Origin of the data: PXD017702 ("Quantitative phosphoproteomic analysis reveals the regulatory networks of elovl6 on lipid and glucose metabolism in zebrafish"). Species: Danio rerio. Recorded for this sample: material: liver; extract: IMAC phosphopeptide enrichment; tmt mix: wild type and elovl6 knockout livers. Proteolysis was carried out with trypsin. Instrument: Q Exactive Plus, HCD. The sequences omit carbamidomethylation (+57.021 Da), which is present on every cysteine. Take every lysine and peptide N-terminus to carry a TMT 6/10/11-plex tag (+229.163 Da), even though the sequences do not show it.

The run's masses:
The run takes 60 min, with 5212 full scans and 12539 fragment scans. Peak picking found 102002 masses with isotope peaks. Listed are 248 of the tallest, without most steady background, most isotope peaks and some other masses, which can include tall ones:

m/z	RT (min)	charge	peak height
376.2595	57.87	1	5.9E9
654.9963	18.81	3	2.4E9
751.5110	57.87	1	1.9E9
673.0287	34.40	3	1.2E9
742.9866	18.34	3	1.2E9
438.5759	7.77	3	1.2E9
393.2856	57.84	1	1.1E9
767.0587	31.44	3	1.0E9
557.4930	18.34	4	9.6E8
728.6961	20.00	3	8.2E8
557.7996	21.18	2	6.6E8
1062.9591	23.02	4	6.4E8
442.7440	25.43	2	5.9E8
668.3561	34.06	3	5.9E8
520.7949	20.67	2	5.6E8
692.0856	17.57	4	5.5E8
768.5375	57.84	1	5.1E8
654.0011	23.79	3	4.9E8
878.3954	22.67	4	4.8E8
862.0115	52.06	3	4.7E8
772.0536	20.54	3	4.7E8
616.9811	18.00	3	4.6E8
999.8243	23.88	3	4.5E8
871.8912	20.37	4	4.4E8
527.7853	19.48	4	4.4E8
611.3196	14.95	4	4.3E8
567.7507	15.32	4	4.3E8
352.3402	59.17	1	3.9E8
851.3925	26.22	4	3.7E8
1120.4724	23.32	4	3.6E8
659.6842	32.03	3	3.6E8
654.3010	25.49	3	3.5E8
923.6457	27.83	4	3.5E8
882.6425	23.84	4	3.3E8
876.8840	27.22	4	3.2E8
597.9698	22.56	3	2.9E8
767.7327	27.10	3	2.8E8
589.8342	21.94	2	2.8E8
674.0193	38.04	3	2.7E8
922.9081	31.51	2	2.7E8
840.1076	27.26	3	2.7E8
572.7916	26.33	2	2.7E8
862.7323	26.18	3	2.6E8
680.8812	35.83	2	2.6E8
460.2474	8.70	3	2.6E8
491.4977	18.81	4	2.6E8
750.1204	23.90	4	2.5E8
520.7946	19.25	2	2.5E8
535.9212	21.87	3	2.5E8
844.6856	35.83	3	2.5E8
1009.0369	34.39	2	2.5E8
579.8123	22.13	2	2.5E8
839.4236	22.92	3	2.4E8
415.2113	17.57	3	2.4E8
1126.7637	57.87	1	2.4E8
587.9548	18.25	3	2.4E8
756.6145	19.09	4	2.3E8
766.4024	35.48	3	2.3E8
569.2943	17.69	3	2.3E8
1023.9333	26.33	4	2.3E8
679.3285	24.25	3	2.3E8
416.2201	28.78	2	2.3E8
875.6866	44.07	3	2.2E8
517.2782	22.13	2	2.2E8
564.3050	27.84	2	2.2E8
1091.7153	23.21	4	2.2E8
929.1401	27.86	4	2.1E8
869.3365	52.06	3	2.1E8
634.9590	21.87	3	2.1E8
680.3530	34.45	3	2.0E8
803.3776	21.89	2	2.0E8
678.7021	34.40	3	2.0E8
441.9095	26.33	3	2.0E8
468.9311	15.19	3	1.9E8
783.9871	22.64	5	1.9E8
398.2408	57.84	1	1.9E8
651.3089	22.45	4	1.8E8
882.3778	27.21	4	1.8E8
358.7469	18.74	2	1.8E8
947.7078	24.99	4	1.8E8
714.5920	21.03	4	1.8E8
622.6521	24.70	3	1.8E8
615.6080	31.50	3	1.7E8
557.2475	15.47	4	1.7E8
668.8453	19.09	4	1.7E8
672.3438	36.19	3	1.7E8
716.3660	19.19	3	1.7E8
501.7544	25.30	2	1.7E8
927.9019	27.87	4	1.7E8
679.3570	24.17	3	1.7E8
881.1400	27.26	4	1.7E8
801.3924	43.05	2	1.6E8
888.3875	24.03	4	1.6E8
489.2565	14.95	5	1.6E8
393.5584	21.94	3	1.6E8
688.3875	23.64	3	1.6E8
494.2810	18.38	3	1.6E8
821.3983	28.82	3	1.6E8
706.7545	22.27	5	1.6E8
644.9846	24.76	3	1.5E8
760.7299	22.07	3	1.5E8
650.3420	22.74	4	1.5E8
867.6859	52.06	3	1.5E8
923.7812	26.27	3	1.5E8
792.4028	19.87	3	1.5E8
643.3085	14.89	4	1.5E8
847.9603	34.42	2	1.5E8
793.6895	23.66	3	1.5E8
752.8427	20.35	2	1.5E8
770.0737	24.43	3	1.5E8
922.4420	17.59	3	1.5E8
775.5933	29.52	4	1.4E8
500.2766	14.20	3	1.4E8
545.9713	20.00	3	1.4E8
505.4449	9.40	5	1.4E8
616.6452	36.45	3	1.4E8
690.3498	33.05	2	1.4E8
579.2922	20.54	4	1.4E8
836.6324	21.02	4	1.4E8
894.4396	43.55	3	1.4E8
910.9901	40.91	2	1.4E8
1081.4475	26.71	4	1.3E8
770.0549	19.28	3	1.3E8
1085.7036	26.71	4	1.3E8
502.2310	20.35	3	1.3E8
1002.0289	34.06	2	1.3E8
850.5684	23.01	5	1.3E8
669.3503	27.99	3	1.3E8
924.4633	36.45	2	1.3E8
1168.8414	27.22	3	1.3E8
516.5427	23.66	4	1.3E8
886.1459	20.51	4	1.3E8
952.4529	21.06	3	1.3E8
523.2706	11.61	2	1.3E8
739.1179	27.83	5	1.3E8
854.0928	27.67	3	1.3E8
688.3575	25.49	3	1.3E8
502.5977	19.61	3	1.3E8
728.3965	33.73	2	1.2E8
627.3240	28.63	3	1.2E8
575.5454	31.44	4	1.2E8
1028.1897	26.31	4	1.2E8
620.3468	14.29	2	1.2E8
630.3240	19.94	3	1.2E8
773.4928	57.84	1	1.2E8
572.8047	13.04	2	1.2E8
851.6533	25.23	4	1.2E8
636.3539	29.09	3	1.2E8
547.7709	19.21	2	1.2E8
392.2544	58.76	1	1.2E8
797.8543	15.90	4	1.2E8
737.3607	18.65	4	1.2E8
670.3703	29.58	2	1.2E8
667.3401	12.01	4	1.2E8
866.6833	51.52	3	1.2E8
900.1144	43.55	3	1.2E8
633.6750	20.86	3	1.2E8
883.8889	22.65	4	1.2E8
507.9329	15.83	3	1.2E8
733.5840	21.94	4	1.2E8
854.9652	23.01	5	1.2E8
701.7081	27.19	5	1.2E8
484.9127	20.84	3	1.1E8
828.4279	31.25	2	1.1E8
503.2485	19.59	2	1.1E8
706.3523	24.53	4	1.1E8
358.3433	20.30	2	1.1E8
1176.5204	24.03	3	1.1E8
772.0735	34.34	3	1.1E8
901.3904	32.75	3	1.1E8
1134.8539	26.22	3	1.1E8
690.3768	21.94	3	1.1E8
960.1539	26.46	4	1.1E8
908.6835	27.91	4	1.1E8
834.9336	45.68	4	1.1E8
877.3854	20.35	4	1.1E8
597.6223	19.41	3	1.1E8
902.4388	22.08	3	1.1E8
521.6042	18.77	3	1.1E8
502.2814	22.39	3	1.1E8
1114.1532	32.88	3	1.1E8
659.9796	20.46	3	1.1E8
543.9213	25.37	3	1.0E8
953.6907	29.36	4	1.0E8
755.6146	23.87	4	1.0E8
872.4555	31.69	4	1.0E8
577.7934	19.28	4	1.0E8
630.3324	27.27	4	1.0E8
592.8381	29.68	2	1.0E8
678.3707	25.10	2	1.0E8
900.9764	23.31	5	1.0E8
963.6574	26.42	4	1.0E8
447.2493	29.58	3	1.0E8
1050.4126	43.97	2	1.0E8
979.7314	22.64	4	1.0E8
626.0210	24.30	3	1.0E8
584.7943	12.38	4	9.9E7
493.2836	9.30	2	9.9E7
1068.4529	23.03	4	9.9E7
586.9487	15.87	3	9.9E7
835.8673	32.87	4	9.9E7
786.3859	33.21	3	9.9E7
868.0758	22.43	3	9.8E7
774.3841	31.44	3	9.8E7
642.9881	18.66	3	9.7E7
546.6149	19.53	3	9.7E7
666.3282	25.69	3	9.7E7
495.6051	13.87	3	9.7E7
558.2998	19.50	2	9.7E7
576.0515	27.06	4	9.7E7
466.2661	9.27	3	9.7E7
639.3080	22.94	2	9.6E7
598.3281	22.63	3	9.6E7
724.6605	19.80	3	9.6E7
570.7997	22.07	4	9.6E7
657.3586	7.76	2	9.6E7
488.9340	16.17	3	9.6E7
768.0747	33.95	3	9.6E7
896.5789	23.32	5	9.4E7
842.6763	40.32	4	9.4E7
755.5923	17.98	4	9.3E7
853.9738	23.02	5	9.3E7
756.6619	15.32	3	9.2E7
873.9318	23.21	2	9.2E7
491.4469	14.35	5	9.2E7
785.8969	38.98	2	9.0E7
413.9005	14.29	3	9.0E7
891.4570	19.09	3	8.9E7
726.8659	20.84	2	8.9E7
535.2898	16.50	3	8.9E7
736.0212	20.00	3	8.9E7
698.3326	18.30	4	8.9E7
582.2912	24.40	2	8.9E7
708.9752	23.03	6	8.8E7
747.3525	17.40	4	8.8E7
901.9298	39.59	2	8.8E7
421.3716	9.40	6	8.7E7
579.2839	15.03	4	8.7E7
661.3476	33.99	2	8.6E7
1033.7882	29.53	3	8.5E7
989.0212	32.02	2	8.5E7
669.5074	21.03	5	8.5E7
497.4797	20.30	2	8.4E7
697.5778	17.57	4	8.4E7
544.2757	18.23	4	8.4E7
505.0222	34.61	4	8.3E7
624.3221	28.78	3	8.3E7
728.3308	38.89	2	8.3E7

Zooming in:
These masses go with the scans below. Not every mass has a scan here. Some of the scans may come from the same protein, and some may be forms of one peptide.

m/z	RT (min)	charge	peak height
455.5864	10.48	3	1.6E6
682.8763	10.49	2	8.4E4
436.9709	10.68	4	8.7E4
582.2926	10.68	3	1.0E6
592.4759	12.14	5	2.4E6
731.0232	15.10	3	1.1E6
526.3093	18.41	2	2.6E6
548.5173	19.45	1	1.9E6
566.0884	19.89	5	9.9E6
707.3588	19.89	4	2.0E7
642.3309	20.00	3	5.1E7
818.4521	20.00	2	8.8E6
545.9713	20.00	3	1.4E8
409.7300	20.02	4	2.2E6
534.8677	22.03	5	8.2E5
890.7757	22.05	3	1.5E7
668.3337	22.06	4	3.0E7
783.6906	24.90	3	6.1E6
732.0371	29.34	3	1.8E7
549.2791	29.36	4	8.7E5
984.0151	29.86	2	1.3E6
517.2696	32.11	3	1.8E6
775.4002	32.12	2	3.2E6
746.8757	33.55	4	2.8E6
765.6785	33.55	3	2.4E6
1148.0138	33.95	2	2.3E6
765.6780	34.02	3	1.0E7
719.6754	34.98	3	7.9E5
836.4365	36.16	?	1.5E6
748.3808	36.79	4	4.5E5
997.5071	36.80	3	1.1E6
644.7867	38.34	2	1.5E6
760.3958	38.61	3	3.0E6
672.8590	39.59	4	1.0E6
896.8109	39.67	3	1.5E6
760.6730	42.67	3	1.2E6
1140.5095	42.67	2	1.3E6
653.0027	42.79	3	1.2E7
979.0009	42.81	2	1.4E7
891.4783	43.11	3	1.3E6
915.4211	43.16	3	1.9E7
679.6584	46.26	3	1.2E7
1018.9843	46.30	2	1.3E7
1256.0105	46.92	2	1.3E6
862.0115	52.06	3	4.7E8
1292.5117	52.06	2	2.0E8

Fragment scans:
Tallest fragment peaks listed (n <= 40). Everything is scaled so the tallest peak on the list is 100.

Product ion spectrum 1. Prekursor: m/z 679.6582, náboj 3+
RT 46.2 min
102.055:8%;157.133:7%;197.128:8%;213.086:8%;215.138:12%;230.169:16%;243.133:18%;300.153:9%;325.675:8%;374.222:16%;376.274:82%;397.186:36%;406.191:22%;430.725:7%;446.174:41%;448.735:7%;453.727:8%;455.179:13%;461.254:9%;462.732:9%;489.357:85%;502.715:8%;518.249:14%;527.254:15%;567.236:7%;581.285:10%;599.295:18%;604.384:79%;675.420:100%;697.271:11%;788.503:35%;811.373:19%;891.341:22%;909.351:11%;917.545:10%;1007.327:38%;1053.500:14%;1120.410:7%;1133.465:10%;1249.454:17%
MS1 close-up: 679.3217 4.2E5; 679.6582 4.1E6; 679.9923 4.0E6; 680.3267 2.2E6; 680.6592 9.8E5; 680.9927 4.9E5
Peak assignments: 102.055 Imm-E; 213.086 int PD; 215.138 int LE-CO; 230.169 tag ion; 243.133 int LE; 300.153 int IAD; 374.222 b2; 376.274 y1; 461.254 b3; 489.357 y2; 604.384 y3; 675.420 y4; 697.271 b5-H3PO4; 788.503 y5; 909.351 b7-H3PO4; 917.545 y6; 1007.327 b7; 1120.410 b8; 1249.454 b9
First choice: SGSS(ph)S(ph)PDLEIADLK
Probability correct: 0.95
Source protein: CTP synthase 1 (ctps1, Q6PEI7)

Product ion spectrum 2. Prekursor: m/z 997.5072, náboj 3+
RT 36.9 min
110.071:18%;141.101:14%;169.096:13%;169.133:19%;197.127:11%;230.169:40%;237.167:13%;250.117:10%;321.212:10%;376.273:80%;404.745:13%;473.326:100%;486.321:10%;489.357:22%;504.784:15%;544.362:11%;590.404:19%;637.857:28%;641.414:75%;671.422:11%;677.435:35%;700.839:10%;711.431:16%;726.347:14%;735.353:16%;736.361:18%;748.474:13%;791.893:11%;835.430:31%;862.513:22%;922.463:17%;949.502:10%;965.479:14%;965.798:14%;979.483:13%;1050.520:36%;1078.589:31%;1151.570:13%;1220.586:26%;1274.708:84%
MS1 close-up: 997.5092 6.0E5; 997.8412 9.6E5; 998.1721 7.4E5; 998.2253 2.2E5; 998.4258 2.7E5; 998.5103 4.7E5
Peak assignments: 169.133 int PV-CO; 197.127 int PV; 230.169 tag ion; 376.273 y1; 489.357 y2; 590.404 y3; 637.857 y10++; 677.435 y4; 736.361 b6; 748.474 y5; 835.430 b7; 862.513 y6; 922.463 b8; 979.483 b9; 1050.520 b10; 1078.589 y8; 1151.570 b11; 1220.586 b12-H3PO4; 1274.708 y10
First choice: SSSGSTVSGATS(ph)PTSLPVSENASTIK
Probability correct: 0.85
Competing matches: SSSGSTVSGATSPTS(ph)LPVSENASTIK (prob. 0.10); SSSGSTVSGATSPT(ph)SLPVSENASTIK (prob. 0.05)
The doubt is over which residue is modified.
Source protein: GATA-binding protein 5 (gata5, Q9W6U0)

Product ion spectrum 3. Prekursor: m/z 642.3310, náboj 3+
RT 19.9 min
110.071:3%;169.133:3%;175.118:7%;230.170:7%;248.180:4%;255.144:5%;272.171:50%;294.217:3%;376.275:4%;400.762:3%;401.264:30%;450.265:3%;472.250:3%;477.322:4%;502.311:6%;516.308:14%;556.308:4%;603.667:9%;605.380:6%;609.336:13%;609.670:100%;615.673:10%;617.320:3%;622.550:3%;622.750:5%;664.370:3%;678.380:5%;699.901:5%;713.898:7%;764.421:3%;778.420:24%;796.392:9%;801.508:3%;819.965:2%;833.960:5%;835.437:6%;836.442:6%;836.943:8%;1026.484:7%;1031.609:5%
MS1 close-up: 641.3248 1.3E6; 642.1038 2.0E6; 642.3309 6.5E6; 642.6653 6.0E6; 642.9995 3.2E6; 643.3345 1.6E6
Peak assignments: 175.118 y1; 230.170 tag ion; 255.144 y2-NH3; 272.171 y2; 294.217 b1++; 401.264 b3++; 472.250 y4; 516.308 b5++; 609.670 prec-H3PO4+++; 678.380 b9-H3PO4++; 713.898 b10-H3PO4++; 778.420 b11-H3PO4++; 796.392 y8-H3PO4; 1026.484 y10-H3PO4; 1031.609 b5
First choice: KVDTEPTGS(ph)AEPR
Probability correct: 0.75
Competing matches: KVDTEPT(ph)GSAEPR (prob. 0.25)
The doubt is over which residue is modified.
Source protein: Insulin-like growth factor-binding protein 2-A (igfbp2a, Q9PTH3)

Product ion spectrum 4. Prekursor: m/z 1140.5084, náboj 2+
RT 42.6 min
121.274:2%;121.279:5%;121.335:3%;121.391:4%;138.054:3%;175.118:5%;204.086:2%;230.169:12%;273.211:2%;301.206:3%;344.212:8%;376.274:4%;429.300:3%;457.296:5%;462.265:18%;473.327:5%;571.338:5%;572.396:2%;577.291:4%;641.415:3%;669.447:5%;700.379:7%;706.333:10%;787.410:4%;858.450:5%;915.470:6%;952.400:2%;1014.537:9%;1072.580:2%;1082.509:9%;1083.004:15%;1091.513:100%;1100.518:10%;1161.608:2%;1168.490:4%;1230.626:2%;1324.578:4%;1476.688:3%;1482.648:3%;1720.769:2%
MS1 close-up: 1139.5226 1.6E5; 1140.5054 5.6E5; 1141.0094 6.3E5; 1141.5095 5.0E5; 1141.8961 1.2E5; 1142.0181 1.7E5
Peak assignments: 175.118 y1; 230.169 tag ion; 344.212 b1; 429.300 a2; 457.296 b2; 462.265 y4; 571.338 b3; 577.291 y5; 700.379 b4; 706.333 y6; 787.410 b5; 858.450 b6; 915.470 b7; 952.400 y8; 1014.537 b8; 1091.513 prec-H3PO4++; 1161.608 b9; 1168.490 y10-H3PO4; 1230.626 b10-H3PO4; 1324.578 y12-H3PO4; 1476.688 b12-H3PO4; 1482.648 y14-H3PO4; 1720.769 b14-H3PO4
First choice: NLNESAGVFS(ph)MDEDSLSR
Probability correct: 0.99
Source protein: AKT1 substrate 1 (proline-rich) (akt1s1, E7EY34)

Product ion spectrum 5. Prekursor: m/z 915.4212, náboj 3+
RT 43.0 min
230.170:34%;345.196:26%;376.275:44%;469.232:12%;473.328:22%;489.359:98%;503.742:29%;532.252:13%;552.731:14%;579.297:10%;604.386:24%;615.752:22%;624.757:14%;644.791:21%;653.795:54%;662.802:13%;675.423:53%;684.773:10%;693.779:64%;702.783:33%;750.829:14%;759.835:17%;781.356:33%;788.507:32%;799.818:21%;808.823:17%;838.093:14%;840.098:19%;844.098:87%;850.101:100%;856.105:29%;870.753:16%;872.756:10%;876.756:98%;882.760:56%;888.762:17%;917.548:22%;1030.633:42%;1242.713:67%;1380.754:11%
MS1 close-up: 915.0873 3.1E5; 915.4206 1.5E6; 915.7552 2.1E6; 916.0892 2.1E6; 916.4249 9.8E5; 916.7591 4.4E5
Against scan 1, the neutral mass is about 707.29 Da heavier. The peaks in common include that scan's y1, y2, y3, y4, y5 and y6.
Peak assignments: 230.170 tag ion; 345.196 b1; 376.275 y1; 469.232 b6++; 489.359 y2; 503.742 b7-H3PO4++; 532.252 b8-H3PO4++; 552.731 b7++; 579.297 b3; 604.386 y3; 615.752 b9-H2O++; 624.757 b9++; 675.423 y4; 702.783 b11-H3PO4++; 781.356 b5; 788.507 y5; 808.823 b13-H3PO4++; 882.760 prec-H3PO4+++; 917.548 y6; 1030.633 y7; 1242.713 y9
First choice: DAYSDRS(ph)GSSS(ph)PDLEIADLK
Probability correct: 0.75
Competing matches: DAYSDRS(ph)GS(ph)SSPDLEIADLK (prob. 0.15); DAYSDRS(ph)GSS(ph)SPDLEIADLK (prob. 0.10)
The doubt is over which residue is modified.
Source protein: CTP synthase 1 (ctps1, Q6PEI7)

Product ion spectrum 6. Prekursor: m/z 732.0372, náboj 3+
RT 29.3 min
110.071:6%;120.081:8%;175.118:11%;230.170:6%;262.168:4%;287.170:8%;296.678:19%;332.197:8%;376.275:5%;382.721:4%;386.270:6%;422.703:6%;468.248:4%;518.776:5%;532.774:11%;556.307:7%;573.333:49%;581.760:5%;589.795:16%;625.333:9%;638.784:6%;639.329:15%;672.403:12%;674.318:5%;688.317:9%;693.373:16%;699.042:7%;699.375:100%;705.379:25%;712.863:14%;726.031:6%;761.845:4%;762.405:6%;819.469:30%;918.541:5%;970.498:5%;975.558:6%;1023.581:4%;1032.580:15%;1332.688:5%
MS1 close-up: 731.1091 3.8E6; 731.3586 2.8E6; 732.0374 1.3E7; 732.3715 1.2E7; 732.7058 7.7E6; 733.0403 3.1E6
Peak assignments: 110.071 Imm-H; 120.081 Imm-F; 175.118 y1; 230.170 tag ion; 262.168 b2++; 287.170 y5++; 296.678 b3-H3PO4++; 332.197 b4-H3PO4++; 382.721 b5-H3PO4++; 386.270 b1; 422.703 b5-H2O++; 468.248 b8-H3PO4++; 532.774 b9-H3PO4++; 556.307 y5-NH3; 573.333 y5; 581.760 b9++; 589.795 b11-H3PO4++; 638.784 b11++; 639.329 b12-H3PO4++; 672.403 y6; 688.317 b12++; 699.375 prec-H3PO4+++; 712.863 b13-H3PO4++; 726.031 prec-H2O+++; 761.845 b13++; 819.469 y7; 918.541 y8; 975.558 y9; 1032.580 y10; 1332.688 y14
First choice: RHS(ph)ATGGGEGGVFVPSLTR
Probability correct: 0.99
Source protein: Kinesin family member 16Bb (kif16bb, F1RCT7)

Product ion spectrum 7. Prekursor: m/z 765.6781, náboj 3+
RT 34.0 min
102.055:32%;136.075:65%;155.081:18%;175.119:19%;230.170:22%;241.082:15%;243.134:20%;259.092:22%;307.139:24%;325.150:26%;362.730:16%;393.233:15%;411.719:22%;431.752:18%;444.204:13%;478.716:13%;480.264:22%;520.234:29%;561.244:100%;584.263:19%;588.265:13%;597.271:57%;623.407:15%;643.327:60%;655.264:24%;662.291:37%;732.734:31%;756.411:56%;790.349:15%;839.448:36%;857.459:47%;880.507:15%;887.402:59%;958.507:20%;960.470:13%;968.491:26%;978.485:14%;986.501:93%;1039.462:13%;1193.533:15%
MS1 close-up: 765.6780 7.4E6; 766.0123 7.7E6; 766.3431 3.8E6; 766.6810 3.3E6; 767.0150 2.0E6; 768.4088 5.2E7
Peak assignments: 102.055 Imm-E; 136.075 Imm-Y; 155.081 int PG; 175.119 y1; 230.170 tag ion; 393.233 b1; 444.204 y7++; 478.716 y8-H3PO4++; 480.264 b2; 561.244 y4; 643.327 b3; 655.264 y11++; 662.291 y5; 756.411 b4; 790.349 y6; 839.448 b5-H2O; 857.459 b5; 887.402 y7; 958.507 a6; 968.491 b6-H2O; 986.501 b6
First choice: YSYLTEPGTS(ph)PQTPCER
Probability correct: 0.95
Source protein: Ankyrin-3 isoform X15 (ank3b, A0AC58GWZ0)

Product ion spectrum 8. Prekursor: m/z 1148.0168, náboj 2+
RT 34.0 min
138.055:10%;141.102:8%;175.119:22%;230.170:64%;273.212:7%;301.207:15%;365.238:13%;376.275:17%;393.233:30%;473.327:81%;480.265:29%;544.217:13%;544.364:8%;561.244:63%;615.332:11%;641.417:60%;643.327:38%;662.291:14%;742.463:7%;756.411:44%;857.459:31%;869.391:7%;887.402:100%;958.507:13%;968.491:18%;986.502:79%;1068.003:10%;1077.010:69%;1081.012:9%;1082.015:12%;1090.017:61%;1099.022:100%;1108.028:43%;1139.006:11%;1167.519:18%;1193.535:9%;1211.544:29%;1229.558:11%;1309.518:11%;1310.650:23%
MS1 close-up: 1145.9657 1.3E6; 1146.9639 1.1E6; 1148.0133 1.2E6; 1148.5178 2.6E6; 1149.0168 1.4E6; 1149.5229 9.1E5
Same neutral mass as scan 7, at another charge and at about the same time. The peaks in common include that scan's b3, b4, b5, b6, y1, y4, y5 and y7.
Peak assignments: 175.119 y1; 230.170 tag ion; 365.238 a1; 393.233 b1; 480.265 b2; 544.217 y4-NH3; 561.244 y4; 615.332 a3; 643.327 b3; 662.291 y5; 756.411 b4; 857.459 b5; 869.391 y7-H2O; 887.402 y7; 958.507 a6; 968.491 b6-H2O; 986.502 b6; 1099.022 prec-H3PO4++; 1139.006 prec-H2O++; 1211.544 y11-H3PO4; 1309.518 y11; 1310.650 b10-H3PO4
First choice: YSYLTEPGTS(ph)PQTPCER
Probability correct: 0.90
Competing matches: YSYLTEPGT(ph)SPQTPCER (prob. 0.05)
The doubt is over which residue is modified.
Source protein: Ankyrin-3 isoform X15 (ank3b, A0AC58GWZ0)

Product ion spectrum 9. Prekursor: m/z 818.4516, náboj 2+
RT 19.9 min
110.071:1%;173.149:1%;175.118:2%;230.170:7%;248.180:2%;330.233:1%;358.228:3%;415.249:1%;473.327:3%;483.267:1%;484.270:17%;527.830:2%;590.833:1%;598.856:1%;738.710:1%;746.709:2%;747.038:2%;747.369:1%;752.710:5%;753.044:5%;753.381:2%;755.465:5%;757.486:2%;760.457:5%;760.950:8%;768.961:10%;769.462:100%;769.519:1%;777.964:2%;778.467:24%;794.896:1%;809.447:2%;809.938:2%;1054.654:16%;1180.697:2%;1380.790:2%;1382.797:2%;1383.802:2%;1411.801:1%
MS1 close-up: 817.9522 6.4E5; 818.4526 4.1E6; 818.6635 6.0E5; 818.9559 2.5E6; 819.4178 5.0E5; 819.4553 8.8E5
Peak assignments: 230.170 tag ion; 330.233 a1; 358.228 b1; 415.249 b2; 473.327 y2; 484.270 b3-H3PO4; 527.830 y8++; 757.486 y5; 769.462 prec-H3PO4++; 809.447 prec-H2O++; 809.938 prec-NH3++; 1054.654 y8; 1180.697 y10-H3PO4
First choice: QGS(ph)PSLGARPK
Probability correct: 0.99
Source protein: Insulin-like growth factor 2 mRNA-binding protein 3 (igf2bp3, Q9PW80)

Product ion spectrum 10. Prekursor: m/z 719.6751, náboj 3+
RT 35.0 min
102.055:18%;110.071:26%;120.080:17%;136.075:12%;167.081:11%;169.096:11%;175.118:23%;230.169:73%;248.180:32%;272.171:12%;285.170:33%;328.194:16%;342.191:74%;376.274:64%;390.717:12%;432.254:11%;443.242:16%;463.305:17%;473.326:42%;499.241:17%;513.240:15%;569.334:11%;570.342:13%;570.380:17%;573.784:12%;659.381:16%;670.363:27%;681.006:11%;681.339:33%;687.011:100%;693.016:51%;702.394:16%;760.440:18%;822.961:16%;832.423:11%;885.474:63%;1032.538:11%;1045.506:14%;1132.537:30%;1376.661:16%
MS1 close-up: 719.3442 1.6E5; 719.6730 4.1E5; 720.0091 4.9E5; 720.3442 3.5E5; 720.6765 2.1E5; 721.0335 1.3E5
Peak assignments: 102.055 Imm-E; 120.080 Imm-F; 175.118 y1; 230.169 tag ion; 285.170 b3-H3PO4++; 342.191 b4-H3PO4++; 390.717 b5-H3PO4++; 432.254 y4; 443.242 y8++; 513.240 b6++; 569.334 b3-H3PO4; 659.381 y6; 687.011 prec-H3PO4+++; 885.474 y8; 1045.506 y9; 1132.537 y10; 1376.661 y12
First choice: RNS(ph)NPFSCPENLGLSR
Probability correct: 0.99
Source protein: AP-4 complex accessory subunit RUSC2 isoform X1 (rusc2, A0A8M2BCE9)

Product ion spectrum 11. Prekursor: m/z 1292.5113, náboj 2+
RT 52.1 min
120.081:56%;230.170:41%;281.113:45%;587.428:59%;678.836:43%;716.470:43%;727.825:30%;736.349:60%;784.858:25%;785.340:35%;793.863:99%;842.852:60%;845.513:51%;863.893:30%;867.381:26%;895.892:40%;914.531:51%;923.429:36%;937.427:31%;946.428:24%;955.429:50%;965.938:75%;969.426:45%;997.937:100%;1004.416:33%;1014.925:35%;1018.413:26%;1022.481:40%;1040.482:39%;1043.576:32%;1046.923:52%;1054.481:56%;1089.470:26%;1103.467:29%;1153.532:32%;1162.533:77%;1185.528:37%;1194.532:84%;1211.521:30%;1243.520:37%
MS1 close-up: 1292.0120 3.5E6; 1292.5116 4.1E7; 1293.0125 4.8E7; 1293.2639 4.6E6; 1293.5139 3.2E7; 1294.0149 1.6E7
Peak assignments: 120.081 Imm-F; 230.170 tag ion; 281.113 y2; 587.428 b1; 716.470 b2; 727.825 b8-H3PO4++; 785.340 b9-H3PO4++; 842.852 b10-H3PO4++; 845.513 b3; 914.531 b4-H3PO4; 1018.413 b13-H3PO4++; 1043.576 b5-H3PO4; 1046.923 b14-H3PO4++; 1103.467 b15-H3PO4++; 1243.520 prec-H3PO4++
First choice: KEES(ph)EES(ph)DDDM(ox)GFGLFD
Probability correct: 0.99
Source protein: Large ribosomal subunit protein P2 (rplp2b, A7E2K4)

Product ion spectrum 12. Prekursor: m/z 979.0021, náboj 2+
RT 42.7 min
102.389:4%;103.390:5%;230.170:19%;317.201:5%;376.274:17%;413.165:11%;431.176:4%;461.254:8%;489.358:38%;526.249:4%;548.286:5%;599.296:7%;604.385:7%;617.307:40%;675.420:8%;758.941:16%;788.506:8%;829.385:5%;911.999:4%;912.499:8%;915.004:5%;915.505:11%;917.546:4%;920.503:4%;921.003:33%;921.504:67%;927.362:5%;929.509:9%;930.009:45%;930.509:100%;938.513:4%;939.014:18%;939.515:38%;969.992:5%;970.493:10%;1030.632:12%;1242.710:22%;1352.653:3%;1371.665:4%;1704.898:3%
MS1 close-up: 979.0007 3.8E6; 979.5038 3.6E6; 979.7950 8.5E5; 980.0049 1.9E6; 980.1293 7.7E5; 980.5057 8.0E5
Compared with scan 1, this peptide measures about 79.96 Da lighter. The peaks in common include that scan's b3, y1, y2, y3, y4, y5 and y6. Moved by the same mass: that scan's b7 to 927.362.
Peak assignments: 230.170 tag ion; 317.201 b1; 376.274 y1; 461.254 b3; 489.358 y2; 548.286 b4; 604.385 y3; 617.307 b5-H3PO4; 675.420 y4; 788.506 y5; 829.385 b7-H3PO4; 917.546 y6; 927.362 b7; 930.009 prec-H3PO4++; 969.992 prec-H2O++; 970.493 prec-H2O++ isotope; 1030.632 y7; 1242.710 y9
First choice: SGSSS(ph)PDLEIADLK
Probability correct: 0.98
Source protein: CTP synthase 1 (ctps1, Q6PEI7)

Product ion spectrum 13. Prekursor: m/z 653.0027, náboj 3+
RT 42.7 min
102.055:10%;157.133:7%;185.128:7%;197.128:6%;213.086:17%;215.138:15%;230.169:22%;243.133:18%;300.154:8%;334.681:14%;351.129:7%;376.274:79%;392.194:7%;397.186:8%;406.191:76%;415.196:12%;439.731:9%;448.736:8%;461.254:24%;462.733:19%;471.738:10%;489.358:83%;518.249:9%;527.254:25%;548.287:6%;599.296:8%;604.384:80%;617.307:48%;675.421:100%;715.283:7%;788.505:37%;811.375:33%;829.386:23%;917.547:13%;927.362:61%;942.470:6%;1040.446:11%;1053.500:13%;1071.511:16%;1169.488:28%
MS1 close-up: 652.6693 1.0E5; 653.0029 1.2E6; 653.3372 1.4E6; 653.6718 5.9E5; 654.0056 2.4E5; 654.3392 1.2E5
Same neutral mass as scan 12, at another charge and at about the same time. Shared peaks include that scan's b4, b7, y1, y2, y3, y4, y5 and y6.
Peak assignments: 102.055 Imm-E; 157.133 int IA-CO; 185.128 int IA; 213.086 int PD; 215.138 int LE-CO; 230.169 tag ion; 243.133 int LE; 300.154 int IAD; 376.274 y1; 461.254 b3; 489.358 y2; 548.287 b4; 604.384 y3; 617.307 b5-H3PO4; 675.421 y4; 715.283 b5; 788.505 y5; 829.386 b7-H3PO4; 917.547 y6; 927.362 b7; 942.470 b8-H3PO4; 1040.446 b8; 1071.511 b9-H3PO4; 1169.488 b9
First choice: SGSSS(ph)PDLEIADLK
Probability correct: 0.95
Source protein: CTP synthase 1 (ctps1, Q6PEI7)

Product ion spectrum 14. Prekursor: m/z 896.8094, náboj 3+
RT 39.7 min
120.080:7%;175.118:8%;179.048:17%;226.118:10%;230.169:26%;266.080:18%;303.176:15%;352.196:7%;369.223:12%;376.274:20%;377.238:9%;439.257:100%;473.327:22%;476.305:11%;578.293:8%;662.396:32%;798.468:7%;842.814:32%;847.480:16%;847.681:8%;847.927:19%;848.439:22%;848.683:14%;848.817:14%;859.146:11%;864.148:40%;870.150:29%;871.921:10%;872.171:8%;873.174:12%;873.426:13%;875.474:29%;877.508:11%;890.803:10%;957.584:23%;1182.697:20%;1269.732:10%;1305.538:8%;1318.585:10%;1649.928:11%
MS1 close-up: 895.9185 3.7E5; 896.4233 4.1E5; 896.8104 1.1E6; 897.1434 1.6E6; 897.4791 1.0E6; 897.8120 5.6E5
Peak assignments: 175.118 y1; 230.169 tag ion; 352.196 y3-NH3; 369.223 y3; 439.257 b6-H3PO4++; 662.396 y6; 864.148 prec-H3PO4+++; 875.474 prec-CH4SO+++; 877.508 b6-H3PO4; 890.803 prec-H2O+++; 957.584 y9; 1182.697 y11; 1269.732 y12; 1649.928 y16-CH4SO
First choice: VERPPS(ph)PM(ox)SISPQPVVPPVPPR
Probability correct: 0.90
Source protein: E3 ubiquitin-protein ligase CBL (cbl, Q5U376)

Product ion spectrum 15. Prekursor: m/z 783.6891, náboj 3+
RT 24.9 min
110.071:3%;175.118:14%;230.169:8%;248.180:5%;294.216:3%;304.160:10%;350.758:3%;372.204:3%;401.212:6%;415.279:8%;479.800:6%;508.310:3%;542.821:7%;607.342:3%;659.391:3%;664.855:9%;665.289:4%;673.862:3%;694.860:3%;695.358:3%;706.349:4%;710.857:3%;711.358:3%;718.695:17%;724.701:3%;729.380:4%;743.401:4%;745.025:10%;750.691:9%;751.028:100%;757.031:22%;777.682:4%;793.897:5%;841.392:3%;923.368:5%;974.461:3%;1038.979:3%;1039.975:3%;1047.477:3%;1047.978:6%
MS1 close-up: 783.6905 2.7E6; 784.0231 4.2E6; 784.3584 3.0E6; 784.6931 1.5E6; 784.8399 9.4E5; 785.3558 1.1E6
Peak assignments: 175.118 y1; 230.169 tag ion; 294.216 b1++; 304.160 y2; 350.758 b2++; 415.279 b3++; 479.800 b4++; 508.310 b5++; 542.821 b6-H3PO4++; 607.342 b7-H3PO4++; 664.855 b8-H3PO4++; 665.289 y5; 729.380 b9-H3PO4++; 751.028 prec-H3PO4+++; 777.682 prec-H2O+++; 793.897 b10-H3PO4++; 923.368 y7; 974.461 b13-H3PO4++; 1038.979 b14-H3PO4++
First choice: KLEEGS(ph)EDEEMTEER
Probability correct: 0.99
Source protein: Ankyrin-3 isoform X15 (ank3b, A0AC58GWZ0)

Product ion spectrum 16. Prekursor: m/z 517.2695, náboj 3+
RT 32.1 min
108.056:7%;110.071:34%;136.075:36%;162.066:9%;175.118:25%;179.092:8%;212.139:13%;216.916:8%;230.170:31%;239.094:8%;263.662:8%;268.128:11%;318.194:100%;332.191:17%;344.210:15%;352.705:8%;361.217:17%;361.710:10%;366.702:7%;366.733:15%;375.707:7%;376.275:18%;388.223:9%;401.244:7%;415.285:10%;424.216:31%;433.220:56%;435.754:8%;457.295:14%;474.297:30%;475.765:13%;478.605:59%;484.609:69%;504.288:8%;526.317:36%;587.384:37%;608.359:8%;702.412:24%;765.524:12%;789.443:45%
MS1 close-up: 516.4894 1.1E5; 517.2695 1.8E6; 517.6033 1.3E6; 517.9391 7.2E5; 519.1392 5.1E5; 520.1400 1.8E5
Peak assignments: 110.071 Imm-H; 175.118 y1; 230.170 tag ion; 332.191 b4-H3PO4++; 344.210 b1; 361.217 y3; 375.707 b5-H3PO4++; 433.220 b6-H3PO4++; 457.295 b2; 474.297 y4; 484.609 prec-H3PO4+++; 526.317 b3-H3PO4; 587.384 y5; 702.412 y6; 789.443 y7
First choice: NLS(ph)HSDILSVR
Probability correct: 0.99
Source protein: Kinesin family member 16Bb (kif16bb, F1RCT7)

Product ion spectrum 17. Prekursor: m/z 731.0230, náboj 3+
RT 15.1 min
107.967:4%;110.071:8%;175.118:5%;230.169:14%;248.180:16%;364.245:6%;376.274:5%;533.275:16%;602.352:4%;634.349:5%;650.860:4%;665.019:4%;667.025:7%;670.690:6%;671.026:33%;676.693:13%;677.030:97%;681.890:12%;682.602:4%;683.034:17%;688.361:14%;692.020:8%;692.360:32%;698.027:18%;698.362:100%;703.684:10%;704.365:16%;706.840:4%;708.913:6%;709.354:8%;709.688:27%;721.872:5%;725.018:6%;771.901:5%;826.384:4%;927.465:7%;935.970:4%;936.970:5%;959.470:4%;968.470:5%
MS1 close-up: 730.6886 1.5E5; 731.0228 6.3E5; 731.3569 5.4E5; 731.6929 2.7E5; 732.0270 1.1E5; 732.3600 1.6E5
Peak assignments: 110.071 Imm-H; 230.169 tag ion; 376.274 y1; 533.275 b3; 602.352 y6-CH4SO++; 634.349 y6++; 698.362 prec-H3PO4+++; 709.688 prec-CH4SO+++; 725.018 prec-H2O+++; 826.384 b6-H3PO4
First choice: TSDHSS(ph)EEM(ox)KEK
Probability correct: 0.45
Competing matches: TSDHS(ph)SEEM(ox)KEK (prob. 0.40)
The doubt is over which residue is modified.
Source protein: HERV-H LTR-associating 2b, tandem duplicate 2 (hhla2b.2, A0ACD6B705)

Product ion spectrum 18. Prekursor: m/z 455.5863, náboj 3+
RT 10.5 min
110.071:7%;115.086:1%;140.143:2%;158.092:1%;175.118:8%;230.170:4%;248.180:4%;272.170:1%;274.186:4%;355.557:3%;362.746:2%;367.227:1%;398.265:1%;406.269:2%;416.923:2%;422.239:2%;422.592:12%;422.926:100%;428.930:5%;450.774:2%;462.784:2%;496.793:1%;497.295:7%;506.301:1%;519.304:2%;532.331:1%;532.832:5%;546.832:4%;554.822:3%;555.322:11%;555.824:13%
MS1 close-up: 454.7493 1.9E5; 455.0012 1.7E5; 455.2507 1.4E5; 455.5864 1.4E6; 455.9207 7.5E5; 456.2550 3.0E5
Peak assignments: 110.071 Imm-H; 158.092 y1-NH3; 175.118 y1; 230.170 tag ion; 274.186 y2; 362.746 b2++; 367.227 b1; 398.265 b3++; 422.926 prec-H3PO4+++; 450.774 y6-H3PO4++; 462.784 b4++; 497.295 b5-H3PO4++; 546.832 b6-H3PO4++
First choice: HKAES(ph)VR
Probability correct: 0.99
Source protein: Na(+)/H(+) exchange regulatory cofactor NHE-RF2 isoform X1 (nherf2, A0A8M3B0F2)

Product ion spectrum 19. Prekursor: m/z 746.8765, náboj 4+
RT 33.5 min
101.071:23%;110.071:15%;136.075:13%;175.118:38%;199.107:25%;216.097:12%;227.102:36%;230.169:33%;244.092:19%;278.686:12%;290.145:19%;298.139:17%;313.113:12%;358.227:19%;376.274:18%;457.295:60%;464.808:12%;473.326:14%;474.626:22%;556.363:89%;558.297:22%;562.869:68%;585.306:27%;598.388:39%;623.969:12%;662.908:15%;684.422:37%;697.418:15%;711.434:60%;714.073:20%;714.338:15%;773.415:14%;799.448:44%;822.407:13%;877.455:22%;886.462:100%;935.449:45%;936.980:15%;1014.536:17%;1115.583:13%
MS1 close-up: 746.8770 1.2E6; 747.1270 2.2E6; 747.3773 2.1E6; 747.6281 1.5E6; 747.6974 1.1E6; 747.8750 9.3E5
Peak assignments: 101.071 Imm-Q; 175.118 y1; 199.107 int TP; 216.097 int SQ; 227.102 int PE; 230.169 tag ion; 244.092 int QD; 290.145 y2; 358.227 b1; 457.295 b2; 556.363 b3; 623.969 y14+++; 684.422 b4; 773.415 y12-H3PO4++; 799.448 b5; 822.407 y12++; 886.462 y14-H3PO4++; 935.449 y14++; 936.980 y15-H3PO4++; 1014.536 b7; 1115.583 b8
First choice: QVVQDSQTPEGLKSS(ph)QAMLEDR
Probability correct: 0.50
Competing matches: QVVQDSQTPEGLKS(ph)SQAMLEDR (prob. 0.40)
The doubt is over which residue is modified.
Source protein: IQ motif-containing GTPase-activating protein 2 (iqgap2, A2CE93)

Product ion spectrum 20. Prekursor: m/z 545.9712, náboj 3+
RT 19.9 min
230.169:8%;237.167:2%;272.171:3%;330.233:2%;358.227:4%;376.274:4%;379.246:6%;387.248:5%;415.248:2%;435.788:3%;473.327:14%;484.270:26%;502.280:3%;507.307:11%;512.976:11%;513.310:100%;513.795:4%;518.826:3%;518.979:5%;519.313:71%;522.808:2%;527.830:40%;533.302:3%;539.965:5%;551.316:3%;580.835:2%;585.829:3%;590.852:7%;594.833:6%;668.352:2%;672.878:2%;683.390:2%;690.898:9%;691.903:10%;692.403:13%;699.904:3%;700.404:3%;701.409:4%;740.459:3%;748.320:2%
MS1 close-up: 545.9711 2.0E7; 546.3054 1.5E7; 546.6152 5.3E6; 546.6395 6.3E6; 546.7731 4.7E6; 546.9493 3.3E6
The same neutral mass as scan 9, in a different charge state and at about the same time. The peaks in common include scan 9's b1, b2, y2 and y8++.
Peak assignments: 230.169 tag ion; 237.167 y2++; 330.233 a1; 358.227 b1; 376.274 y1; 379.246 y5++; 415.248 b2; 435.788 y6++; 473.327 y2; 484.270 b3-H3PO4; 513.310 prec-H3PO4+++; 518.826 y8-H2O++; 519.313 y8-NH3++; 527.830 y8++; 533.302 b9-H3PO4++; 539.965 prec-H2O+++; 590.852 y10-H3PO4++; 668.352 b5-H3PO4; 740.459 y5-NH3; 748.320 b5-H2O
First choice: QGS(ph)PSLGARPK
Probability correct: 0.85
Competing matches: QGSPS(ph)LGARPK (prob. 0.10)
The doubt is over which residue is modified.
Source protein: Insulin-like growth factor 2 mRNA-binding protein 3 (igf2bp3, Q9PW80)

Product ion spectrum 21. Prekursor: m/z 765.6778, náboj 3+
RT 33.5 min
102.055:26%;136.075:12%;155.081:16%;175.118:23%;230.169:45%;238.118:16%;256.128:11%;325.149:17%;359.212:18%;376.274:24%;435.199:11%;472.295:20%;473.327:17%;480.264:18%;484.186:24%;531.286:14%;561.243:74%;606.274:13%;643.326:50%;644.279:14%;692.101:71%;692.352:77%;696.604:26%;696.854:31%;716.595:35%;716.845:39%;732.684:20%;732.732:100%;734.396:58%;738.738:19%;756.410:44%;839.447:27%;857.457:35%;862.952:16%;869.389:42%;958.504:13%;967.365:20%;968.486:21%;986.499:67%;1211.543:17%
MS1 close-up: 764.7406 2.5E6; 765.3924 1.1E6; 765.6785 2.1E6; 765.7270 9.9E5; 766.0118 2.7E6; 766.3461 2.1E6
The same precursor as scan 7. A modification may sit on another residue here, which would move the fragments between the two sites. Recurring here: that scan's b2, b3, b4, b5, b6, y1 and y4.
Peak assignments: 102.055 Imm-E; 136.075 Imm-Y; 155.081 int PG; 175.118 y1; 230.169 tag ion; 238.118 int PGT-H2O; 256.128 int PGT; 435.199 y7-H3PO4++; 480.264 b2; 484.186 y7++; 561.243 y4; 606.274 y11-H3PO4++; 643.326 b3; 644.279 y5-H3PO4; 756.410 b4; 839.447 b5-H2O; 857.457 b5; 869.389 y7-H3PO4; 958.504 a6; 967.365 y7; 968.486 b6-H2O; 986.499 b6; 1211.543 y11-H3PO4
First choice: YSYLTEPGTSPQT(ph)PCER
Probability correct: 0.99
Source protein: Ankyrin-3 isoform X15 (ank3b, A0AC58GWZ0)

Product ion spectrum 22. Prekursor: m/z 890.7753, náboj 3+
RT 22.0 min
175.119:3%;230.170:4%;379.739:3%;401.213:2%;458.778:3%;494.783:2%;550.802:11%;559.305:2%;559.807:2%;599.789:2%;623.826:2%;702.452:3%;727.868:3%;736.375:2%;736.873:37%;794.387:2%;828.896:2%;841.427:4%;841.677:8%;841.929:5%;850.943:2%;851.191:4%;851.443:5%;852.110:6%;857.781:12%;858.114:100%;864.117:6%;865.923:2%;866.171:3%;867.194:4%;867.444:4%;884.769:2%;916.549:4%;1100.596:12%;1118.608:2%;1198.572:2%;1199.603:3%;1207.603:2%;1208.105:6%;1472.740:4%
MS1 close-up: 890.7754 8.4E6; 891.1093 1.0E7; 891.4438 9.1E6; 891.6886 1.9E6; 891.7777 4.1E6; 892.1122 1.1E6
Peak assignments: 175.119 y1; 230.170 tag ion; 379.739 y4++; 401.213 y3; 458.778 b4++; 494.783 y6++; 550.802 b6-H3PO4++; 559.305 y7++; 559.807 y7++ isotope; 599.789 b6++; 623.826 y8++; 702.452 b2; 727.868 y10-H2O++; 736.873 y10++; 794.387 y11++; 828.896 y12-H3PO4++; 858.114 prec-H3PO4+++; 884.769 prec-H2O+++; 916.549 b4; 1100.596 b6-H3PO4; 1198.572 b6; 1199.603 b15-H3PO4++; 1472.740 y10
First choice: KDVDS(ph)DPEEETEKPER
Probability correct: 0.99
Source protein: Ankyrin-3 isoform X15 (ank3b, A0AC58GWZ0)

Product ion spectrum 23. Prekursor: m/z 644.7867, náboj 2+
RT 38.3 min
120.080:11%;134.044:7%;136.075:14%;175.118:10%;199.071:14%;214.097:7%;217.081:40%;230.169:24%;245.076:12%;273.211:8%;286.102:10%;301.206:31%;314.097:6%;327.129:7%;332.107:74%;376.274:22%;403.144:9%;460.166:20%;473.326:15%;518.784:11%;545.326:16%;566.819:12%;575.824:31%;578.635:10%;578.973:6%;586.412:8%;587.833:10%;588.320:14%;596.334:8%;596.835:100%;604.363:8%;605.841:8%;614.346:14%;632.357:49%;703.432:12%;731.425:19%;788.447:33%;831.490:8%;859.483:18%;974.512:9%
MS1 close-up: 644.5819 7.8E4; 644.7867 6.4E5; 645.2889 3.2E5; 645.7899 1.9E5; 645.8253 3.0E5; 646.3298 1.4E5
Peak assignments: 120.080 Imm-F; 134.044 y1; 217.081 y2-H3PO4; 230.169 tag ion; 273.211 a1; 301.206 b1; 332.107 y3-H3PO4; 403.144 y4-H3PO4; 460.166 y5-H3PO4; 545.326 b3; 604.363 a4; 614.346 b4-H2O; 632.357 b4; 703.432 a5; 731.425 b5; 788.447 b6; 831.490 a7; 859.483 b7; 974.512 b8
First choice: APFSVGADT(ph)D
Probability correct: 0.99
Source protein: Glycogen [starch] synthase, liver isoform X1 (gys2, A0AC58J5J7)

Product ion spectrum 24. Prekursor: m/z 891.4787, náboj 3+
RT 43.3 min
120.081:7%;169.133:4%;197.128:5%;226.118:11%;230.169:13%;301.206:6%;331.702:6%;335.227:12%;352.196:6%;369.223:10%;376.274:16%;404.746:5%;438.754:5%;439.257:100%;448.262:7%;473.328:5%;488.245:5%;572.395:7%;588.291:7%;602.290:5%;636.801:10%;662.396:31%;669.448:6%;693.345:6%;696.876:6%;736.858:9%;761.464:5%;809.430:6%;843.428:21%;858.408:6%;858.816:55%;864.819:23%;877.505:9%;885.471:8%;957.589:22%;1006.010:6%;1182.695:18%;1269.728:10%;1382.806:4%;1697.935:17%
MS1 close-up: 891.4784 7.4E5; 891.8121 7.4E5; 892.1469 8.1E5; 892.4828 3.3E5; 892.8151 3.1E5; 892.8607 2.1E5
Relative to scan 14, this peptide measures about 15.99 Da lighter. The peaks in common include that scan's y3, y6, y9, y11 and y12.
Peak assignments: 169.133 int PV-CO; 197.128 int PV; 226.118 int PQ; 230.169 tag ion; 331.702 y6++; 352.196 y3-NH3; 369.223 y3; 404.746 b5++; 439.257 b6-H3PO4++; 488.245 b6++; 602.290 b8++; 636.801 b9-H2O++; 662.396 y6; 693.345 b10-H2O++; 696.876 b11-H3PO4++; 736.858 b11-H2O++; 761.464 y7; 809.430 b13-H3PO4++; 858.816 prec-H3PO4+++; 877.505 b6-H3PO4; 885.471 prec-H2O+++; 957.589 y9; 1006.010 b16++; 1182.695 y11; 1269.728 y12; 1382.806 y13; 1697.935 y16
First choice: VERPPS(ph)PMSISPQPVVPPVPPR
Probability correct: 0.90
Source protein: E3 ubiquitin-protein ligase CBL (cbl, Q5U376)

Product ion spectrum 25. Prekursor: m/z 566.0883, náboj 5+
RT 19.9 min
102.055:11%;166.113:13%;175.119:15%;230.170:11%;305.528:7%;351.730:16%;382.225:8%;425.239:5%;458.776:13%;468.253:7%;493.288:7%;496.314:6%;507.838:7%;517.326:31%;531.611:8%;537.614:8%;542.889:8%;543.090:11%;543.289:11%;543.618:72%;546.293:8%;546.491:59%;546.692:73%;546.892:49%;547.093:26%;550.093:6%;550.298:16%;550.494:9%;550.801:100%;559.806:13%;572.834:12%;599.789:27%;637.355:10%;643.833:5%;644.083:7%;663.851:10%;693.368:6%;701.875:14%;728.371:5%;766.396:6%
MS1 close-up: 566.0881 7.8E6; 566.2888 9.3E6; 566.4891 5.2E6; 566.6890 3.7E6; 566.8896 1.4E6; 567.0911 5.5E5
Against scan 22, the neutral mass is about 156.10 Da heavier. Recurring here: that scan's b4++, b6++ and y1. Shifted by that mass, divided by the ion's charge: that scan's y6++ to 572.834 (y7++ here), y7++ to 637.355 (y8++ here), y8++ to 701.875 (y9++ here).
Peak assignments: 102.055 Imm-E; 166.113 y2++; 175.119 y1; 230.170 tag ion; 305.528 y5+++; 351.730 b2++; 382.225 y7+++; 425.239 y8+++; 458.776 b4++; 468.253 y9+++; 493.288 b5-H3PO4++; 543.618 y11+++; 546.491 prec-H3PO4^5; 546.692 prec-H3PO4^5 isotope; 546.892 prec-H3PO4^5 2nd isotope; 547.093 prec-H3PO4^5 3rd isotope; 550.801 b6-H3PO4++; 572.834 y7++; 599.789 b6++; 637.355 y8++; 663.851 b8-H3PO4++; 693.368 y9-NH3++; 701.875 y9++; 728.371 b9-H3PO4++; 766.396 y10++
First choice: KDVDS(ph)DPEEETEKPERR
Probability correct: 0.99
Source protein: Ankyrin-3 isoform X15 (ank3b, A0AC58GWZ0)

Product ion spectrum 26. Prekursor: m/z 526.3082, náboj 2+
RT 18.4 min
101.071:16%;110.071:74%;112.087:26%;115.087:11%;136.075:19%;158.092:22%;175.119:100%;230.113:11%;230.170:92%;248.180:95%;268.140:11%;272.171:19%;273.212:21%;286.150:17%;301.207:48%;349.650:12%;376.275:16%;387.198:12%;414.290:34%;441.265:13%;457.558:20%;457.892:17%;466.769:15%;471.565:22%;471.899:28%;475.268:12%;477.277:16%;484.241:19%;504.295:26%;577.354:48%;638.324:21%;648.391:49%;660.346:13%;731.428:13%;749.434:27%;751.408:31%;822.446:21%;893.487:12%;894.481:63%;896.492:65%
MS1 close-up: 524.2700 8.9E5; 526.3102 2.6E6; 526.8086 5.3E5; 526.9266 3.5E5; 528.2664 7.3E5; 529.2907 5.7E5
Peak assignments: 101.071 Imm-Q; 112.087 Imm-R-NH3; 136.075 Imm-Y; 158.092 y1-NH3; 175.119 y1; 230.170 tag ion; 273.212 a1; 286.150 y2-NH3; 301.207 b1; 387.198 y3-NH3; 414.290 b2; 577.354 b3; 638.324 y5; 648.391 b4; 731.428 b5-H2O; 749.434 b5; 751.408 y6
First choice: AIYATQR
Probability correct: 0.99
Source protein: Glycogen [starch] synthase, liver isoform X1 (gys2, A0AC58J5J7)

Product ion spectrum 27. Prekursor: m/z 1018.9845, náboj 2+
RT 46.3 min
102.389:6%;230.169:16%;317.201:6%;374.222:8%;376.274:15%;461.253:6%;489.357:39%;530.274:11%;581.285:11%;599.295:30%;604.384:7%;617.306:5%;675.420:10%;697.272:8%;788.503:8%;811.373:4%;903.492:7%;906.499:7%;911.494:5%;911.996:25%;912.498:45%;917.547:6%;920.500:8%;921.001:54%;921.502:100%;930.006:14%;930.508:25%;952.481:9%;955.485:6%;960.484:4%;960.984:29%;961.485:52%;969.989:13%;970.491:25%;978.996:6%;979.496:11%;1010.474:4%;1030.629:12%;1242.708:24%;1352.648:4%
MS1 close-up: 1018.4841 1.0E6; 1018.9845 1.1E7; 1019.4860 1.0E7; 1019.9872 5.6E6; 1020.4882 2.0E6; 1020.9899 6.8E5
The same neutral mass as scan 1, at another charge and at about the same time. Recurring here: scan 1's b2, b3, y1, y2, y3, y4, y5 and y6.
Peak assignments: 230.169 tag ion; 317.201 b1; 374.222 b2; 376.274 y1; 461.253 b3; 489.357 y2; 530.274 b4-H3PO4; 604.384 y3; 675.420 y4; 697.272 b5-H3PO4; 788.503 y5; 917.547 y6; 969.989 prec-H3PO4++; 970.491 prec-H3PO4++ isotope; 1010.474 prec-NH3++; 1030.629 y7; 1242.708 y9
First choice: SGSS(ph)S(ph)PDLEIADLK
Probability correct: 0.98
Source protein: CTP synthase 1 (ctps1, Q6PEI7)

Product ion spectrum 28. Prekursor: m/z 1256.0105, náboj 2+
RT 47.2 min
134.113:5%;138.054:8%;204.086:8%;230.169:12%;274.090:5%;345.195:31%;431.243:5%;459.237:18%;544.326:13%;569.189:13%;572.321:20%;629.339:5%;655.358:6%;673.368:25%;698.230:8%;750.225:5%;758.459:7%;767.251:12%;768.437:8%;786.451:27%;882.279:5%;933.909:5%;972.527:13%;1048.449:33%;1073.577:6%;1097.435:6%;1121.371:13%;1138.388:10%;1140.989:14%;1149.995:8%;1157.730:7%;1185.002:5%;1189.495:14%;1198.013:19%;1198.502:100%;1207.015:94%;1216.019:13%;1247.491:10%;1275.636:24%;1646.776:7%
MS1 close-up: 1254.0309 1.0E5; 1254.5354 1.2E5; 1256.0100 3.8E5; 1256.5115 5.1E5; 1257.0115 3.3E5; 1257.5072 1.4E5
Peak assignments: no assignments
First choice: unknown

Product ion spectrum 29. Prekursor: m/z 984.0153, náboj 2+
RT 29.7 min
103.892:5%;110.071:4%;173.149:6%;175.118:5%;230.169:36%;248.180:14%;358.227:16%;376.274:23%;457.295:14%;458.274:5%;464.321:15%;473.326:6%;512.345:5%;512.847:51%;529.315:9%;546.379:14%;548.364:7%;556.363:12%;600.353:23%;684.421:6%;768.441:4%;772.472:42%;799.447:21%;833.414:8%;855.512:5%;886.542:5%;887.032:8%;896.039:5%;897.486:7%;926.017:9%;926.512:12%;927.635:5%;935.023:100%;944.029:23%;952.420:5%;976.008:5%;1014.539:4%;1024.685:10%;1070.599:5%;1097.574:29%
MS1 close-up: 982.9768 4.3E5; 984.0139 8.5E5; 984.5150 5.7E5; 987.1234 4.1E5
Peak assignments: 230.169 tag ion; 358.227 b1; 376.274 y1; 457.295 b2; 546.379 y3; 556.363 b3; 684.421 b4; 772.472 y5; 799.447 b5; 855.512 y6-H3PO4; 935.023 prec-H3PO4++; 1014.539 b7; 1070.599 y8-H3PO4; 1097.574 b8-H3PO4
First choice: QVVQDSQT(ph)PEGLK
Probability correct: 0.98
Source protein: IQ motif-containing GTPase-activating protein 2 (iqgap2, A2CE93)

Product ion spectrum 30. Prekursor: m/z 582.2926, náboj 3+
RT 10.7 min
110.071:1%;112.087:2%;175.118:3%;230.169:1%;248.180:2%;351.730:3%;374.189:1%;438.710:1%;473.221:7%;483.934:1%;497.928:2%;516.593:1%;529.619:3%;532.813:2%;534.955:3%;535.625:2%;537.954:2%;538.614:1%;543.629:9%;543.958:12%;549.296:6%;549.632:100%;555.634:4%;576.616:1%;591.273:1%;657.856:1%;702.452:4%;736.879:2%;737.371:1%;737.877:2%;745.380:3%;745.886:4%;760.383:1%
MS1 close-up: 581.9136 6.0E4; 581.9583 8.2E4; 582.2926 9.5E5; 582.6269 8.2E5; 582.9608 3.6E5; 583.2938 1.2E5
Peak assignments: 112.087 Imm-R-NH3; 175.118 y1; 230.169 tag ion; 351.730 b2++; 374.189 y6++; 438.710 y7++; 473.221 y8-H3PO4++; 549.632 prec-H3PO4+++; 576.616 prec-NH3+++; 591.273 y5; 657.856 b7-H3PO4++; 702.452 b2
First choice: KDS(ph)EREEASR
Probability correct: 0.99
Source protein: Ankyrin-3 isoform X15 (ank3b, A0AC58GWZ0)

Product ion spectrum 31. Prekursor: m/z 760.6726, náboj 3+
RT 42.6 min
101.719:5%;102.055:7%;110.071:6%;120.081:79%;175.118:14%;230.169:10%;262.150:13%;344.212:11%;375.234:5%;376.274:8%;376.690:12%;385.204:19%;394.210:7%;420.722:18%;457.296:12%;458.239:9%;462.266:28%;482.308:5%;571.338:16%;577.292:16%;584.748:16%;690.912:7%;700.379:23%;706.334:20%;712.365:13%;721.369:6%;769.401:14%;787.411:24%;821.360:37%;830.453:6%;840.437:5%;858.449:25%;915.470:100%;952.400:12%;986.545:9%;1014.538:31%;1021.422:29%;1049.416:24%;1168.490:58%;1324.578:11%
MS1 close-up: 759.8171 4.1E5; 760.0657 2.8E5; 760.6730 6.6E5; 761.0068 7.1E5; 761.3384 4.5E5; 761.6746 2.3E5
Same neutral mass as scan 4, at another charge and at about the same time. Shared peaks include that scan's b6, b7, b8, y1, y4, y5, y6 and y8.
Peak assignments: 102.055 Imm-E; 120.081 Imm-F; 175.118 y1; 230.169 tag ion; 262.150 y2; 344.212 b1; 375.234 y3; 457.296 b2; 462.266 y4; 571.338 b3; 577.292 y5; 584.748 y10-H3PO4++; 700.379 b4; 706.334 y6; 769.401 b5-H2O; 787.411 b5; 821.360 y7; 830.453 a6; 840.437 b6-H2O; 858.449 b6; 915.470 b7; 952.400 y8; 986.545 a8; 1014.538 b8; 1021.422 y9-H3PO4; 1168.490 y10-H3PO4; 1324.578 y12-H3PO4
First choice: NLNESAGVFS(ph)MDEDSLSR
Probability correct: 0.99
Source protein: AKT1 substrate 1 (proline-rich) (akt1s1, E7EY34)

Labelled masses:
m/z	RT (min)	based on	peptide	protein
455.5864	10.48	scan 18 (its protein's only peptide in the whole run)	HKAES(ph)VR	nherf2 (rests on one peptide)
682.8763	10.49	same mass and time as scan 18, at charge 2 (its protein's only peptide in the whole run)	HKAES(ph)VR	nherf2 (rests on one peptide)
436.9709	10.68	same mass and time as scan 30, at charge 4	KDS(ph)EREEASR	ank3b
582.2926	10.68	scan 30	KDS(ph)EREEASR	ank3b
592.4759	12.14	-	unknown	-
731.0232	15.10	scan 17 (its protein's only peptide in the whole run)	TSDHSS(ph)EEM(ox)KEK (site uncertain)	hhla2b.2 (rests on one peptide)
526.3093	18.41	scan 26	AIYATQR	gys2
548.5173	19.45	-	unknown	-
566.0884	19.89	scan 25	KDVDS(ph)DPEEETEKPERR	ank3b
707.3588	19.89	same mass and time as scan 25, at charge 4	KDVDS(ph)DPEEETEKPERR	ank3b
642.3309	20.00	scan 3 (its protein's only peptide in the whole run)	KVDTEPTGS(ph)AEPR (site uncertain)	igfbp2a (rests on one peptide)
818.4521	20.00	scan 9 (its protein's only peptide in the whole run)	QGS(ph)PSLGARPK	igf2bp3 (rests on one peptide)
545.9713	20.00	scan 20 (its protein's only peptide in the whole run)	QGS(ph)PSLGARPK (site uncertain)	igf2bp3 (rests on one peptide)
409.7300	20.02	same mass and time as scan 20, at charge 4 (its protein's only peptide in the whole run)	QGS(ph)PSLGARPK (site uncertain)	igf2bp3 (rests on one peptide)
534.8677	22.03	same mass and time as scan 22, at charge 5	KDVDS(ph)DPEEETEKPER	ank3b
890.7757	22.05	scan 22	KDVDS(ph)DPEEETEKPER	ank3b
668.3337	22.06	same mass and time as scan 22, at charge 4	KDVDS(ph)DPEEETEKPER	ank3b
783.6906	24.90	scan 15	KLEEGS(ph)EDEEMTEER	ank3b
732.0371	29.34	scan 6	RHS(ph)ATGGGEGGVFVPSLTR	kif16bb
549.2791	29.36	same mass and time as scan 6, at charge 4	RHS(ph)ATGGGEGGVFVPSLTR	kif16bb
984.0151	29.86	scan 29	QVVQDSQT(ph)PEGLK	iqgap2
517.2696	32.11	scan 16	NLS(ph)HSDILSVR	kif16bb
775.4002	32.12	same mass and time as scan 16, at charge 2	NLS(ph)HSDILSVR	kif16bb
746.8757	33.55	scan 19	QVVQDSQTPEGLKSS(ph)QAMLEDR (site uncertain)	iqgap2
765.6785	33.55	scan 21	YSYLTEPGTSPQT(ph)PCER	ank3b
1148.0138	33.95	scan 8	YSYLTEPGTS(ph)PQTPCER (site uncertain)	ank3b
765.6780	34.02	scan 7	YSYLTEPGTS(ph)PQTPCER	ank3b
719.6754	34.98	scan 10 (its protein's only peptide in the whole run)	RNS(ph)NPFSCPENLGLSR	rusc2 (rests on one peptide)
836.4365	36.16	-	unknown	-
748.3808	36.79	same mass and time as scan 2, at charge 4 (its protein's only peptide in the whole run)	SSSGSTVSGATS(ph)PTSLPVSENASTIK (site uncertain)	gata5 (rests on one peptide)
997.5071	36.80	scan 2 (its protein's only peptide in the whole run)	SSSGSTVSGATS(ph)PTSLPVSENASTIK (site uncertain)	gata5 (rests on one peptide)
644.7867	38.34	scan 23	APFSVGADT(ph)D	gys2
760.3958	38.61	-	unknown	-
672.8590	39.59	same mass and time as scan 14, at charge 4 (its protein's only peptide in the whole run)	VERPPS(ph)PM(ox)SISPQPVVPPVPPR	cbl (rests on one peptide)
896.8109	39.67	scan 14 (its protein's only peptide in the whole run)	VERPPS(ph)PM(ox)SISPQPVVPPVPPR	cbl (rests on one peptide)
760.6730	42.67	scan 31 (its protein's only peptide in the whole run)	NLNESAGVFS(ph)MDEDSLSR	akt1s1 (rests on one peptide)
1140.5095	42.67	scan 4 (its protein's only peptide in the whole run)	NLNESAGVFS(ph)MDEDSLSR	akt1s1 (rests on one peptide)
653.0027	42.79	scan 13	SGSSS(ph)PDLEIADLK	ctps1
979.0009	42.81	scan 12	SGSSS(ph)PDLEIADLK	ctps1
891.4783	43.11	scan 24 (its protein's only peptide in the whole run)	VERPPS(ph)PMSISPQPVVPPVPPR	cbl (rests on one peptide)
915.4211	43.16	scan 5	DAYSDRS(ph)GSSS(ph)PDLEIADLK (site uncertain)	ctps1
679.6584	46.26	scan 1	SGSS(ph)S(ph)PDLEIADLK	ctps1
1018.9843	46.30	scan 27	SGSS(ph)S(ph)PDLEIADLK	ctps1
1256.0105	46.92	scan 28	unknown	-
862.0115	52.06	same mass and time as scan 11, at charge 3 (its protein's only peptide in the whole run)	KEES(ph)EES(ph)DDDM(ox)GFGLFD	rplp2b (rests on one peptide)
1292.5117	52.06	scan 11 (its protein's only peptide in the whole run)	KEES(ph)EES(ph)DDDM(ox)GFGLFD	rplp2b (rests on one peptide)

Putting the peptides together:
- Scans 1, 5, 12, 13 and 27: 2 peptides of CTP synthase 1 (ctps1, Q6PEI7). These scans cover residues 565-584 of its 591 residues.
- Scans 6 and 16: 2 peptides of Kinesin family member 16Bb (kif16bb, F1RCT7). These scans cover residues 755-773 and 889-899 of its 1309 residues.
- Scans 7, 8, 15, 21, 22, 25 and 30: 5 peptides of Ankyrin-3 isoform X15 (ank3b, A0AC58GWZ0). These scans cover residues 1458-1474, 1486-1502, 1778-1792 and 1881-1890 of its 2035 residues.
- Scans 19 and 29: 2 peptides of IQ motif-containing GTPase-activating protein 2 (iqgap2, A2CE93). These scans cover residues 1438-1459 of its 1680 residues.
- Scans 23 and 26: 2 peptides of Glycogen [starch] synthase, liver isoform X1 (gys2, A0AC58J5J7). These scans cover residues 432-438 and 681-690 of its 701 residues.